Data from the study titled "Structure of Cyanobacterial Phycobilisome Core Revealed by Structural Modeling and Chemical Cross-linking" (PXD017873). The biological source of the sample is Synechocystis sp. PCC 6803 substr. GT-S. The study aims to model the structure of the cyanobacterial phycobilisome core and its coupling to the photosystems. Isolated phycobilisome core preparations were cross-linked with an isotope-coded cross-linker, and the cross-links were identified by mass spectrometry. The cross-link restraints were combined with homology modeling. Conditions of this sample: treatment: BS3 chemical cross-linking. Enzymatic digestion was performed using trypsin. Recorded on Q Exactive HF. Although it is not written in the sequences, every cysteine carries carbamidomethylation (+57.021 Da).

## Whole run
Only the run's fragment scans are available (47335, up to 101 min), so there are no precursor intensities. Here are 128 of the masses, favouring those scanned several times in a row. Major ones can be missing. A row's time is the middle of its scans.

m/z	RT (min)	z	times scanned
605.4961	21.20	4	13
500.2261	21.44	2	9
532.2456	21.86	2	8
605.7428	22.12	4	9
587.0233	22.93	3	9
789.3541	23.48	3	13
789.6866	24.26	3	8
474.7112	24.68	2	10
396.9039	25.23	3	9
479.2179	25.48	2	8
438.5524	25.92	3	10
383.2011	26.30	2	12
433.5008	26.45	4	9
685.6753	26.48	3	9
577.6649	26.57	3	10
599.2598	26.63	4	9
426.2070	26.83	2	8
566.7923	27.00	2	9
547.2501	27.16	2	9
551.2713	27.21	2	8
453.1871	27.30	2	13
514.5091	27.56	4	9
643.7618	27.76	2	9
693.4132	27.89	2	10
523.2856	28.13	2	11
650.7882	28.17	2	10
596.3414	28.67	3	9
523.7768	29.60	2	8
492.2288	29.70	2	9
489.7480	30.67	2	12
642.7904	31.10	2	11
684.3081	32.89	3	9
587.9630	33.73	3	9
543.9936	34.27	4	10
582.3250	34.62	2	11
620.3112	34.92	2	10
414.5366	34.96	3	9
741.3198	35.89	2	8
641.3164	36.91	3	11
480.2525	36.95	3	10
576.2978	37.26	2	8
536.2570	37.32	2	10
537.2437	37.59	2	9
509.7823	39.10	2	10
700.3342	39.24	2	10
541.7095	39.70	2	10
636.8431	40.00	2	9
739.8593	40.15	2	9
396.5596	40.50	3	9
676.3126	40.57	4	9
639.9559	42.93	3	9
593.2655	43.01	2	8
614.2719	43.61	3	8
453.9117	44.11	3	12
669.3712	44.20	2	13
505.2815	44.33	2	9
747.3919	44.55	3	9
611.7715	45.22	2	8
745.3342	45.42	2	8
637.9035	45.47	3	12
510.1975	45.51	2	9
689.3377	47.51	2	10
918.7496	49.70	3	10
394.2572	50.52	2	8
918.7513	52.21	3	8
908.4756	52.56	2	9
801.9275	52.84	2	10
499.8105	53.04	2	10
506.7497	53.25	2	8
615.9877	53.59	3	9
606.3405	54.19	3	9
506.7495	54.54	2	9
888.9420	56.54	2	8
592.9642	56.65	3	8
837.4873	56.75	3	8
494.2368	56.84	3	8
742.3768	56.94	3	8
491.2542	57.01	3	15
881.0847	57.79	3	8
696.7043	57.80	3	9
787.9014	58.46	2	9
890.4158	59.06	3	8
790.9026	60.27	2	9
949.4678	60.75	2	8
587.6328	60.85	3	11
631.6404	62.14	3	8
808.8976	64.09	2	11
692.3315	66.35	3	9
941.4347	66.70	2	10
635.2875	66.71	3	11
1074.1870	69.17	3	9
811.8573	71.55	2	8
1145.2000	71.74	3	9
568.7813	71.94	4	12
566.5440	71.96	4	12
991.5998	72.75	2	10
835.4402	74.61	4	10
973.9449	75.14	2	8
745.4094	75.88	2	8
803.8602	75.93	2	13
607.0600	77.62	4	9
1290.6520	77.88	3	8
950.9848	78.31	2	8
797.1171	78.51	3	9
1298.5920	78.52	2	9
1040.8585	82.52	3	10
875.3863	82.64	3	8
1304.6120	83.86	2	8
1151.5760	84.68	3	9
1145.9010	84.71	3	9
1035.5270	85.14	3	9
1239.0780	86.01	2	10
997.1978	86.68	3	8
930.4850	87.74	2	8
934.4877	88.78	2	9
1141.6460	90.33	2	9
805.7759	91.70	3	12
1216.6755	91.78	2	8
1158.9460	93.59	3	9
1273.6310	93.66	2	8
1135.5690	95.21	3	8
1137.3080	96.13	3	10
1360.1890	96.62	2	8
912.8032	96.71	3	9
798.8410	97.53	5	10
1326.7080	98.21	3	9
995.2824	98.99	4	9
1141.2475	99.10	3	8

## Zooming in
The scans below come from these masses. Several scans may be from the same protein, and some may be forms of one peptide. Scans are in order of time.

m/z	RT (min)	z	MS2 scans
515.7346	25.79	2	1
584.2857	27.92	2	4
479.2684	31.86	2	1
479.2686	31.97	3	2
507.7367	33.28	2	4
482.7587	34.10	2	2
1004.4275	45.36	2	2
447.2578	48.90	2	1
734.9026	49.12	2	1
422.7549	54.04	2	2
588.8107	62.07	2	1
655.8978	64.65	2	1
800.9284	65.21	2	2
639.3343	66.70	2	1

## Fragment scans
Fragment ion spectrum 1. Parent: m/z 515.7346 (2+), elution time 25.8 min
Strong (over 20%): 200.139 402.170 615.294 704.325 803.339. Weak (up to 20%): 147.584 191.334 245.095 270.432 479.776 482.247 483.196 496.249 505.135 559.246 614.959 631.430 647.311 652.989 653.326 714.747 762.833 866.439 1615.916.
Ion assignments: 200.14 (a2), 402.17 (y7(2+)), 559.25 (y5), 803.34 (y7)
Call: NLPM[+15.9949]PDGDR
Est. probability: 90%
Alternatives: n/a
Source protein: Ferredoxin-dependent glutamate synthase 2 (gltS, P55038)

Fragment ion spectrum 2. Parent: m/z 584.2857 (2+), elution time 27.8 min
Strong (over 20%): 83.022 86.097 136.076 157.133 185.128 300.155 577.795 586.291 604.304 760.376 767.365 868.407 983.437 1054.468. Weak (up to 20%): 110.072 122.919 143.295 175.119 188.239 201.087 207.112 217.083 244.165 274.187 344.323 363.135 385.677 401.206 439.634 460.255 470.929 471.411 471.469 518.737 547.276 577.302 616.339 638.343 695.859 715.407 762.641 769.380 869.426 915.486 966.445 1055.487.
Ion assignments: 86.10 (immonium L/I), 136.08 (immonium Y), 157.13 (a2), 175.12 (y1), 185.13 (b2), 217.08 (int DT), 274.19 (y2), 300.16 (b3), 401.21 (b4), 460.26 (y4), 518.74 (y10-H2O(2+)), 547.28 (y5), 586.29 (y6-H2O), 604.30 (y6), 767.37 (y7), 868.41 (y8), 983.44 (y9), 1054.47 (y10)
Call: LADTYGSGEVR
Est. probability: 99%
Alternatives: n/a
Source protein: Ferredoxin--nitrite reductase (nirA, Q55366)

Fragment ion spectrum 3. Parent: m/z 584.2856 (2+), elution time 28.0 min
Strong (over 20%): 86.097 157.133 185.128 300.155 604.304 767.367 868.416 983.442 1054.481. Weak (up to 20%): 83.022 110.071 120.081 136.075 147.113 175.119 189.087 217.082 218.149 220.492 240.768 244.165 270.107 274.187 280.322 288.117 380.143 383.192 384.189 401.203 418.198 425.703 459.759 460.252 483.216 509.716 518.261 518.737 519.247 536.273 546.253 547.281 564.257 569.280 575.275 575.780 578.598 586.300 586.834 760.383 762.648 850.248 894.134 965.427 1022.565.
Same precursor as scan 2 and at about the same time. Recurring here: scan 2's y2, y4, y5, y6, y7, y8, y9 and y10.
Ion assignments: 86.10 (immonium L/I), 136.08 (immonium Y), 157.13 (a2), 175.12 (y1), 185.13 (b2), 189.09 (int DT-CO), 217.08 (int DT), 270.11 (int ADT-H2O), 274.19 (y2), 288.12 (int ADT), 300.16 (b3), 380.14 (int DTY), 383.19 (b4-H2O), 384.19 (y7(2+)), 401.20 (b4), 425.70 (y8-H2O(2+)), 460.25 (y4), 483.22 (y9-H2O(2+)), 518.74 (y10-H2O(2+)), 546.25 (b5-H2O), 547.28 (y5), 575.28 (precursor-H2O(2+)), 575.78 (precursor-H2O(2+) isotope), 604.30 (y6), 767.37 (y7), 868.42 (y8), 965.43 (y9-H2O), 983.44 (y9), 1054.48 (y10)
Call: LADTYGSGEVR
Est. probability: 99%
Alternatives: n/a
Source protein: Ferredoxin--nitrite reductase (nirA, Q55366)

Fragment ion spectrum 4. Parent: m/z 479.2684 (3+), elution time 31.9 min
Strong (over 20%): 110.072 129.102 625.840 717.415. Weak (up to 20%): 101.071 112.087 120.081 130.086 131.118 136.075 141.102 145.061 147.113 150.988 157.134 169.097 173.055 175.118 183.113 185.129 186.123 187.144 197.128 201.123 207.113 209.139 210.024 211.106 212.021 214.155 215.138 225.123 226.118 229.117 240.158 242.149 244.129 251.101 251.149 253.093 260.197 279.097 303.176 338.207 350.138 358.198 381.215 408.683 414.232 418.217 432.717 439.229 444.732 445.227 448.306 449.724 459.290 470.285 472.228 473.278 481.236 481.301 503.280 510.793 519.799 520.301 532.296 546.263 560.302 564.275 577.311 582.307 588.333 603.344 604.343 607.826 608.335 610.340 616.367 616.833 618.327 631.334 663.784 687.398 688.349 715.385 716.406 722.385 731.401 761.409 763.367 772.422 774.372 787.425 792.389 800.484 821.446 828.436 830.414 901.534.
Ion assignments: 101.07 (immonium Q), 110.07 (immonium H), 129.10 (y1-H2O), 130.09 (y1-NH3), 147.11 (y1), 169.10 (b2-NH3), 186.12 (b2), 260.20 (y2), 459.29 (y4), 510.79 (y9-H2O(2+)), 519.80 (y9(2+)), 520.30 (y9(2+) isotope), 564.28 (int PDHTL), 577.31 (y10(2+)), 588.33 (y5), 616.83 (y11-H2O(2+)), 625.84 (y11(2+)), 687.40 (y6), 800.48 (y7), 901.53 (y8)
Call: GKPDHTLVEQALK
Est. probability: 99%
Alternatives: n/a
Source protein: Ferredoxin-dependent glutamate synthase 2 (gltS, P55038)

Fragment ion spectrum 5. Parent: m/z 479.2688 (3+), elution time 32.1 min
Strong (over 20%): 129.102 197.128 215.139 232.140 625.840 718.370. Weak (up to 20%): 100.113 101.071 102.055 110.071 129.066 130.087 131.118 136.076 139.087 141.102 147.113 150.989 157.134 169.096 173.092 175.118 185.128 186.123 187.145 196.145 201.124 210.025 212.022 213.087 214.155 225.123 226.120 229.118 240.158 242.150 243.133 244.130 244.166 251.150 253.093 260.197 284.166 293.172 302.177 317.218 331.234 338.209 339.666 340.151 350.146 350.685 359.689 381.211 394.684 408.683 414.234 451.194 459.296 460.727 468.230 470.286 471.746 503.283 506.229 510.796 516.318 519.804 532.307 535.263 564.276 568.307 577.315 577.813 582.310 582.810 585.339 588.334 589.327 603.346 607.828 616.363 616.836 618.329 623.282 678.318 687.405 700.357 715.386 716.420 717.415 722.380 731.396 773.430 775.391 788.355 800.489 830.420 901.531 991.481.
Same precursor as scan 4 and at about the same time. Shared peaks include that scan's y4, y5, y6, y7, y8, y9(2+), y10(2+) and y11(2+).
Ion assignments: 101.07 (immonium Q), 102.06 (immonium E), 110.07 (immonium H), 129.10 (y1-H2O), 130.09 (y1-NH3), 147.11 (y1), 169.10 (b2-NH3), 186.12 (b2), 260.20 (y2), 331.23 (y3), 350.15 (int PDH), 451.19 (int PDHT), 459.30 (y4), 510.80 (y9-H2O(2+)), 519.80 (y9(2+)), 535.26 (b5), 564.28 (int PDHTL), 568.31 (y10-H2O(2+)), 577.32 (y10(2+)), 577.81 (y10(2+) isotope), 588.33 (y5), 616.84 (y11-H2O(2+)), 625.84 (y11(2+)), 687.41 (y6), 731.40 (b7-H2O), 800.49 (y7), 901.53 (y8)
Call: GKPDHTLVEQALK
Est. probability: 99%
Alternatives: n/a
Source protein: Ferredoxin-dependent glutamate synthase 2 (gltS, P55038)

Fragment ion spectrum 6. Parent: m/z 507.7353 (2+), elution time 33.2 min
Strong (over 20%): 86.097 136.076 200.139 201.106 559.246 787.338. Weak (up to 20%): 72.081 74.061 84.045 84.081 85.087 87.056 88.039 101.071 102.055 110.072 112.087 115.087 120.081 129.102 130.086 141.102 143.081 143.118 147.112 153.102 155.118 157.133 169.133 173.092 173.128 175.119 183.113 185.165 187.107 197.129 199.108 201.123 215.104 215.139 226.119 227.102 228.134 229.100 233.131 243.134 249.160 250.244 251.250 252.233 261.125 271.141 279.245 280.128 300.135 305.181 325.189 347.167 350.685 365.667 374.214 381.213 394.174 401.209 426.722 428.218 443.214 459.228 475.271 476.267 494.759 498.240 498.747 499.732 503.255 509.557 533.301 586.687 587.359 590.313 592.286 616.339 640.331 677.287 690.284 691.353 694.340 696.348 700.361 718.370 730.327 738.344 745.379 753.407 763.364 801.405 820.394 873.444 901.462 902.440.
Compared with scan 1, this peptide measures about 16.00 Da lighter. The peaks in common include that scan's y5. Shifted by that mass, divided by the ion's charge: that scan's y7 to 787.34, y7(2+) to 394.17.
Ion assignments: 86.10 (immonium L/I), 87.06 (a1), 88.04 (immonium D), 112.09 (immonium R-NH3), 175.12 (y1), 200.14 (a2), 228.13 (b2), 280.13 (y5(2+)), 325.19 (b3), 347.17 (y3), 394.17 (y7(2+)), 559.25 (y5), 690.28 (y6), 787.34 (y7)
Call: NLPMPDGDR
Est. probability: 95%
Alternatives: n/a
Source protein: Ferredoxin-dependent glutamate synthase 2 (gltS, P55038)

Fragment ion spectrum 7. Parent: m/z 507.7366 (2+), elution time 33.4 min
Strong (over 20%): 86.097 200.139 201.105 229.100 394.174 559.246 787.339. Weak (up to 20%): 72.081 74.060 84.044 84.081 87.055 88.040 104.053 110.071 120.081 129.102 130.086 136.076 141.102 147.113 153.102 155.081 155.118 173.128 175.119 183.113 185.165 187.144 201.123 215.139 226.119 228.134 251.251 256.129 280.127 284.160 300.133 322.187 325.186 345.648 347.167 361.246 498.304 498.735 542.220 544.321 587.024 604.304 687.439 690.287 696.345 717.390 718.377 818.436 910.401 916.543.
The same precursor as scan 6 and at about the same time. The peaks in common include that scan's b3, y1, y3, y5, y5(2+), y6, y7 and y7(2+).
Ion assignments: 86.10 (immonium L/I), 87.06 (a1), 88.04 (immonium D), 104.05 (immonium M), 175.12 (y1), 200.14 (a2), 201.11 (int PM-CO), 228.13 (b2), 229.10 (int PM), 280.13 (y5(2+)), 325.19 (b3), 345.65 (y6(2+)), 347.17 (y3), 394.17 (y7(2+)), 498.74 (precursor-H2O(2+)), 542.22 (y5-NH3), 559.25 (y5), 690.29 (y6), 787.34 (y7)
Call: NLPMPDGDR
Est. probability: 99%
Alternatives: n/a
Source protein: Ferredoxin-dependent glutamate synthase 2 (gltS, P55038)

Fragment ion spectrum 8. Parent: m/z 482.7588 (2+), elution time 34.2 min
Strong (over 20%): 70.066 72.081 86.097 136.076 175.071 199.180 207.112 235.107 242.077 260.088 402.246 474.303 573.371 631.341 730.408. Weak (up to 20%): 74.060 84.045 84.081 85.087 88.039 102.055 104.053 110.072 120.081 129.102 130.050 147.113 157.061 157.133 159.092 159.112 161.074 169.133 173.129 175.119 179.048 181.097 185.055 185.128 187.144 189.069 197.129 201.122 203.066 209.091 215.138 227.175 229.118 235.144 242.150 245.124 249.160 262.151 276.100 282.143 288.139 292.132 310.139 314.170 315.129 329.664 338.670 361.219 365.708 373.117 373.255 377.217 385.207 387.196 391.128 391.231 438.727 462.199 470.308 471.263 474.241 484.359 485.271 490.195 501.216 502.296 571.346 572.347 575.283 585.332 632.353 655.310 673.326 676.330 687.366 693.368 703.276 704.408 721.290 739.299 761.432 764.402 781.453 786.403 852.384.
Ion assignments: 72.08 (immonium V), 84.05 (immonium E-H2O), 102.06 (immonium E), 136.08 (immonium Y), 175.12 (y1), 207.11 (a2), 235.11 (b2), 365.71 (y6(2+)), 373.26 (y3), 438.73 (y7-NH3(2+)), 474.24 (precursor-NH3(2+)), 485.27 (y4-NH3), 502.30 (y4), 631.34 (y5), 730.41 (y6)
Call: AYVEEVVR
Est. probability: 99%
Alternatives: n/a
Source protein: Ferredoxin-dependent glutamate synthase 2 (gltS, P55038)

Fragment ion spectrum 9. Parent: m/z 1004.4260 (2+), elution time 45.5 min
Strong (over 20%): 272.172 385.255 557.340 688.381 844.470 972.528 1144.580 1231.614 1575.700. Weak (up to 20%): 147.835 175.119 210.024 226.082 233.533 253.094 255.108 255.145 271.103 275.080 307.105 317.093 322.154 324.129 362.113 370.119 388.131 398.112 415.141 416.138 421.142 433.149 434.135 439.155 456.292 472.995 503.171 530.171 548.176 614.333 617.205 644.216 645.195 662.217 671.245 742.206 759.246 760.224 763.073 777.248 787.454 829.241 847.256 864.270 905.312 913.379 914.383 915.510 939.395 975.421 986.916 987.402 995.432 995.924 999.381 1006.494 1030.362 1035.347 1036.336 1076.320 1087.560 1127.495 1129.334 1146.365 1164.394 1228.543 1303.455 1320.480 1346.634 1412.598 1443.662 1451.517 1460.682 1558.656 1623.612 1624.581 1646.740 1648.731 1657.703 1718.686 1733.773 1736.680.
Ion assignments: 175.12 (y1), 255.15 (y2-NH3), 272.17 (y2), 275.08 (b3), 362.11 (b4), 385.26 (y3), 415.14 (b5-H2O), 416.14 (int ADND), 433.15 (b5), 434.14 (int CSAD), 456.29 (y4), 530.17 (b6-H2O), 548.18 (b6), 557.34 (y5), 644.22 (b7-H2O), 645.20 (b7-NH3), 662.22 (b7), 688.38 (y6), 759.25 (b8-H2O), 760.22 (b8-NH3), 777.25 (b8), 787.45 (y7), 844.47 (y8), 847.26 (b9-NH3), 864.27 (b9), 915.51 (y9), 972.53 (y10), 995.43 (precursor-H2O(2+)), 995.92 (precursor-NH3(2+)), 1036.34 (b11), 1076.32 (b12-NH3), 1087.56 (y11), 1144.58 (y12), 1146.37 (b13-H2O), 1164.39 (b13), 1231.61 (y13), 1303.46 (b15-NH3), 1320.48 (b15), 1346.63 (y14), 1443.66 (y15-NH3), 1451.52 (b16), 1460.68 (y15), 1575.70 (y16), 1623.61 (b18), 1646.74 (y17), 1718.69 (b19-H2O), 1733.77 (y18), 1736.68 (b19)
Call: GGCSADNDSGDGAGVMTAIPR
Est. probability: 99%
Alternatives: n/a
Source protein: Ferredoxin-dependent glutamate synthase 2 (gltS, P55038)

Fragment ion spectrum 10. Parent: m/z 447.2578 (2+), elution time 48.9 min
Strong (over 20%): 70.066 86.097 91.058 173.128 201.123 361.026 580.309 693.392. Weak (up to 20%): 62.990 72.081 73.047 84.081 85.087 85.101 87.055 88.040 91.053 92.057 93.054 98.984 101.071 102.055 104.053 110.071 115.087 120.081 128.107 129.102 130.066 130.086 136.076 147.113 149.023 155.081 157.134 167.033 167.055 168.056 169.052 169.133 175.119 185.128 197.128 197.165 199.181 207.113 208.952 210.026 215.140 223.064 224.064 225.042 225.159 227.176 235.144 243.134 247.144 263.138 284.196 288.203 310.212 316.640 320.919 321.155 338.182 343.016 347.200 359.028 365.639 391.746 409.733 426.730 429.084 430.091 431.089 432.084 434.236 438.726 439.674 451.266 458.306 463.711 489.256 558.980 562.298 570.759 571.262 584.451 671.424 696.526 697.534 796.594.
Ion assignments: 86.10 (immonium L/I), 102.06 (immonium E), 136.08 (immonium Y), 173.13 (a2), 175.12 (y1), 199.18 (int IL-CO), 201.12 (b2), 215.14 (int LE-CO), 227.18 (int IL), 243.13 (int LE), 321.16 (y2-NH3), 338.18 (y2), 347.20 (y5(2+)), 434.24 (y3-NH3), 451.27 (y3), 562.30 (y4-H2O), 580.31 (y4), 693.39 (y5)
Call: SILEIYR
Est. probability: 98%
Alternatives: n/a
Source protein: Ferredoxin--nitrite reductase (nirA, Q55366)

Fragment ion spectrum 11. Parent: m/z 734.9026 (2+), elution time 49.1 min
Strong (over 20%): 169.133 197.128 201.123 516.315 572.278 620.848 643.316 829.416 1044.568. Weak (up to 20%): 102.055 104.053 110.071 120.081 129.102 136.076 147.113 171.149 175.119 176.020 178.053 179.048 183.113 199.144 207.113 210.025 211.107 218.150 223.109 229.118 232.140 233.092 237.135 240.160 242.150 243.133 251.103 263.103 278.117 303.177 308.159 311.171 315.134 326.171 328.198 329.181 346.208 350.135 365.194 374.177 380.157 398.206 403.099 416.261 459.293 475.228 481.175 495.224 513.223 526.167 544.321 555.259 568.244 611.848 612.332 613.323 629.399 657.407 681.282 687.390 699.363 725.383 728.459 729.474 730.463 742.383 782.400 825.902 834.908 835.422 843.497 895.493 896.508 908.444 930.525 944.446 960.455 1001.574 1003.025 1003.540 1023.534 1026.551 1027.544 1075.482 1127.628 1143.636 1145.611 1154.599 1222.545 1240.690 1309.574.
Ion assignments: 102.06 (a1), 129.10 (y1-H2O), 147.11 (y1), 201.12 (a2), 211.11 (b2-H2O), 218.15 (y2), 229.12 (b2), 308.16 (b3-H2O), 311.17 (int PVN), 326.17 (b3), 328.20 (y3-H2O), 329.18 (y3-NH3), 346.21 (y3), 398.21 (int PVNS), 459.29 (y4), 516.32 (y5), 611.85 (y12-H2O(2+)), 612.33 (y12-NH3(2+)), 620.85 (y12(2+)), 629.40 (y6), 843.50 (y8), 930.53 (y9), 1026.55 (y10-H2O), 1027.54 (y10-NH3), 1044.57 (y10), 1143.64 (y11), 1240.69 (y12)
Call: EVPVNSDVLGIQAK
Est. probability: 99%
Alternatives: n/a
Source protein: Ferredoxin-dependent glutamate synthase 2 (gltS, P55038)

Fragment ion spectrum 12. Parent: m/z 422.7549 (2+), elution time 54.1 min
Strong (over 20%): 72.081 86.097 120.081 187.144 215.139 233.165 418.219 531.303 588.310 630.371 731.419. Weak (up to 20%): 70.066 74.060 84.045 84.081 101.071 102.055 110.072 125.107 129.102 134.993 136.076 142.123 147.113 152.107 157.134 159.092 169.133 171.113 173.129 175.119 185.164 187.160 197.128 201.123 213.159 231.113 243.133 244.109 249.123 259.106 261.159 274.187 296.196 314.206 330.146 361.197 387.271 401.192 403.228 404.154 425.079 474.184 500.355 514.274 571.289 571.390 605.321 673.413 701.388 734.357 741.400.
Ion assignments: 72.08 (immonium V), 74.06 (immonium T), 86.10 (immonium L/I), 159.09 (immonium W), 171.11 (int LG), 173.13 (int TV-CO), 175.12 (y1), 185.16 (int VL-CO), 187.14 (a2), 197.13 (b2-H2O), 201.12 (int TV), 213.16 (int VL), 215.14 (b2), 244.11 (int GW), 296.20 (b3-H2O), 314.21 (b3), 361.20 (y2), 401.19 (y3-NH3), 418.22 (y3), 514.27 (y4-NH3), 531.30 (y4), 630.37 (y5), 731.42 (y6)
Call: LTVLGWR
Est. probability: 99%
Alternatives: n/a
Source protein: Ferredoxin-dependent glutamate synthase 2 (gltS, P55038)

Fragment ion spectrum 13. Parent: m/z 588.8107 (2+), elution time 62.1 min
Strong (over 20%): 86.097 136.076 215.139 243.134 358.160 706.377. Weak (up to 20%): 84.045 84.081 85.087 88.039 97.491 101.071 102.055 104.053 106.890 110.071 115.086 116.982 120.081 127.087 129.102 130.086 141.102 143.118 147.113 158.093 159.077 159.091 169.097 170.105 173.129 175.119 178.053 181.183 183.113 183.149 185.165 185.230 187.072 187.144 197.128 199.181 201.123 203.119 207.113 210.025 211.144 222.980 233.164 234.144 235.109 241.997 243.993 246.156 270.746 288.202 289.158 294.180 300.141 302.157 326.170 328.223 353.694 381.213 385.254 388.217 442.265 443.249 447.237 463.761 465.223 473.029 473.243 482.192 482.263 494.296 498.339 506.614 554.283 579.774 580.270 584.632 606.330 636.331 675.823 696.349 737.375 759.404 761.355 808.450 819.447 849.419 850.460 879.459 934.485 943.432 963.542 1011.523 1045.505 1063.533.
Ion assignments: 84.05 (immonium E-H2O), 84.08 (immonium K-NH3), 86.10 (immonium L/I), 88.04 (immonium D), 102.06 (immonium E), 120.08 (immonium F), 129.10 (y1-H2O), 130.09 (y1-NH3), 147.11 (y1), 183.15 (int IP-CO), 207.11 (int FS-CO), 211.14 (int IP), 215.14 (a2), 234.14 (y2), 235.11 (int FS), 243.13 (b2), 326.17 (int DIP), 353.69 (y6(2+)), 358.16 (b3), 381.21 (y3), 494.30 (y4), 706.38 (y6), 934.49 (y8), 1063.53 (y9)
Call: IEDIPDIFSK
Est. probability: 99%
Alternatives: n/a
Source protein: Ferredoxin--nitrite reductase (nirA, Q55366)

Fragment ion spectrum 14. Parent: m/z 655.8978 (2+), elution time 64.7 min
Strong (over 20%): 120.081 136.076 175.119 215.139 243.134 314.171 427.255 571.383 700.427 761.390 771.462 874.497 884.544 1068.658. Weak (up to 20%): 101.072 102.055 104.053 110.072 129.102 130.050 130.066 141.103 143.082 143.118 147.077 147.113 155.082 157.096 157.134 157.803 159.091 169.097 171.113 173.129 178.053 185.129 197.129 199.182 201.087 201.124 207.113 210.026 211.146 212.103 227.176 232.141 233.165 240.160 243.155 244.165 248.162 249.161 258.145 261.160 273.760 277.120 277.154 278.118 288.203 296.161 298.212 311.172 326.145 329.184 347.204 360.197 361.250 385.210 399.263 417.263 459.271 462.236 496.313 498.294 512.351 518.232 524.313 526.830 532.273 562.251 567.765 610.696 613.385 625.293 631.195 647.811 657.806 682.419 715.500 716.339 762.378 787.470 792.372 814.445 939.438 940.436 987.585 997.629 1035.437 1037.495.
Ion assignments: 102.06 (immonium E), 129.10 (y1-H2O), 147.11 (y1), 157.13 (int AL-CO), 185.13 (int AL), 199.18 (int LL-CO), 201.09 (int EA), 211.15 (int PL), 215.14 (a2), 227.18 (int LL), 243.13 (b2), 248.16 (y2), 296.16 (b3-H2O), 298.21 (int ALL), 314.17 (b3), 361.25 (y3), 399.26 (a4), 427.26 (b4), 571.38 (y5), 682.42 (y6-H2O), 700.43 (y6), 771.46 (y7), 884.54 (y8), 997.63 (y9), 1068.66 (y10)
Call: LEALLAEPLLTK
Est. probability: 99%
Alternatives: n/a
Source protein: Ferredoxin--nitrite reductase (nirA, Q55366)

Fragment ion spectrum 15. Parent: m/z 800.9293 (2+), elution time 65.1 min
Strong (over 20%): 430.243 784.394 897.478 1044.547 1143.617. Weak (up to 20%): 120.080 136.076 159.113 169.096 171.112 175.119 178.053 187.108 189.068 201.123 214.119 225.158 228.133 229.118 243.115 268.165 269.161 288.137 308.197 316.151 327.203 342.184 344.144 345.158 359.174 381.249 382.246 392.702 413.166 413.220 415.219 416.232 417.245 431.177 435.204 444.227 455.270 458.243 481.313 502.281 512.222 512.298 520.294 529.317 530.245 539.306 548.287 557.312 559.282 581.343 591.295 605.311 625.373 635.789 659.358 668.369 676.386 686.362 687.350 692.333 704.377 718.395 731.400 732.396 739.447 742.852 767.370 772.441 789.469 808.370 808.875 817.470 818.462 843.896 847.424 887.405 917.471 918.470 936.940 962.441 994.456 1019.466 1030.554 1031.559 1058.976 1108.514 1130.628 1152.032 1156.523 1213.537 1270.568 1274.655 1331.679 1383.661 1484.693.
Ion assignments: 120.08 (immonium F), 171.11 (b2), 175.12 (y1), 189.07 (int GM), 214.12 (int GVG), 288.14 (int VGM), 327.20 (b4), 345.16 (int GVGM), 392.70 (y7(2+)), 430.24 (y4), 435.20 (int GMVF), 458.24 (b5), 529.32 (a6), 539.31 (b6-H2O), 557.31 (b6), 559.28 (y5), 676.39 (a7), 686.36 (b7-H2O), 704.38 (b7), 767.37 (y7-NH3), 784.39 (y7), 789.47 (a8), 817.47 (b8), 897.48 (y8), 1044.55 (y9), 1143.62 (y10), 1274.66 (y11), 1331.68 (y12)
Call: LGVGMVFLPQEPSAR
Est. probability: 99%
Alternatives: n/a
Source protein: Ferredoxin-dependent glutamate synthase 2 (gltS, P55038)

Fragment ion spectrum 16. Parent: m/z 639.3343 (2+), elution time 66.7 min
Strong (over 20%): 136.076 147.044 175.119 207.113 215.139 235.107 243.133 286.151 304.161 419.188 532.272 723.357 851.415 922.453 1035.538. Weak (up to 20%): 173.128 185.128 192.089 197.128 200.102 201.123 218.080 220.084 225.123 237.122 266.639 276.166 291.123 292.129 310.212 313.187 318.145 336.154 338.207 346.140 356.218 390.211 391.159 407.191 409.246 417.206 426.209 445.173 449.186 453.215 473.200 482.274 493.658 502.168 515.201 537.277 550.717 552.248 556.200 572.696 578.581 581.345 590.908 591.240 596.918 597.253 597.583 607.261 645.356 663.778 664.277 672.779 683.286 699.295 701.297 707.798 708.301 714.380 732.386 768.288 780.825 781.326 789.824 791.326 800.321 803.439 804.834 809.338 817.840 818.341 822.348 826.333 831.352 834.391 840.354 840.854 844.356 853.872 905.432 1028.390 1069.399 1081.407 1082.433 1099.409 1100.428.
Ion assignments: 175.12 (y1), 215.14 (a2), 225.12 (b2-H2O), 243.13 (b2), 276.17 (y2), 313.19 (int LAQ), 338.21 (b3-H2O), 356.22 (b3), 390.21 (y3), 409.25 (b4-H2O), 417.21 (y6-H2O(2+)), 426.21 (y6(2+)), 453.22 (y7-NH3(2+)), 537.28 (y4), 723.36 (y5), 834.39 (y6-NH3), 851.42 (y6), 905.43 (y7-NH3), 922.45 (y7), 1035.54 (y8)
Call: ELLAQWFNTR
Est. probability: 99%
Alternatives: n/a
Source protein: Ferredoxin-dependent glutamate synthase 2 (gltS, P55038)

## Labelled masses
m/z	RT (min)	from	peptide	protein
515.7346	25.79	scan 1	NLPM[+15.9949]PDGDR	gltS
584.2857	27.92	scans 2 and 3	LADTYGSGEVR	nirA
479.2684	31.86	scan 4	GKPDHTLVEQALK	gltS
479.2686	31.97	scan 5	GKPDHTLVEQALK	gltS
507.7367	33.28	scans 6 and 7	NLPMPDGDR	gltS
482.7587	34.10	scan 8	AYVEEVVR	gltS
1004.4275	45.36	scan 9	GGCSADNDSGDGAGVMTAIPR	gltS
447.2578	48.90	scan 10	SILEIYR	nirA
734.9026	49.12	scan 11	EVPVNSDVLGIQAK	gltS
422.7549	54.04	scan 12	LTVLGWR	gltS
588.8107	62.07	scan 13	IEDIPDIFSK	nirA
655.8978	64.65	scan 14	LEALLAEPLLTK	nirA
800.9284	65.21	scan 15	LGVGMVFLPQEPSAR	gltS
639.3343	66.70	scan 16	ELLAQWFNTR	gltS

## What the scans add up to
- Scans 1, 4, 5, 6, 7, 8, 9, 11, 12, 15 and 16: 8 peptides of Ferredoxin-dependent glutamate synthase 2 (gltS, P55038). These scans cover residues 47-59, 68-122, 127-134 and 138-158 of its 1556 residues.
- Scans 2, 3, 10, 13 and 14: 4 peptides of Ferredoxin--nitrite reductase (nirA, Q55366). These scans cover residues 103-112, 242-248, 335-345 and 362-373 of its 502 residues.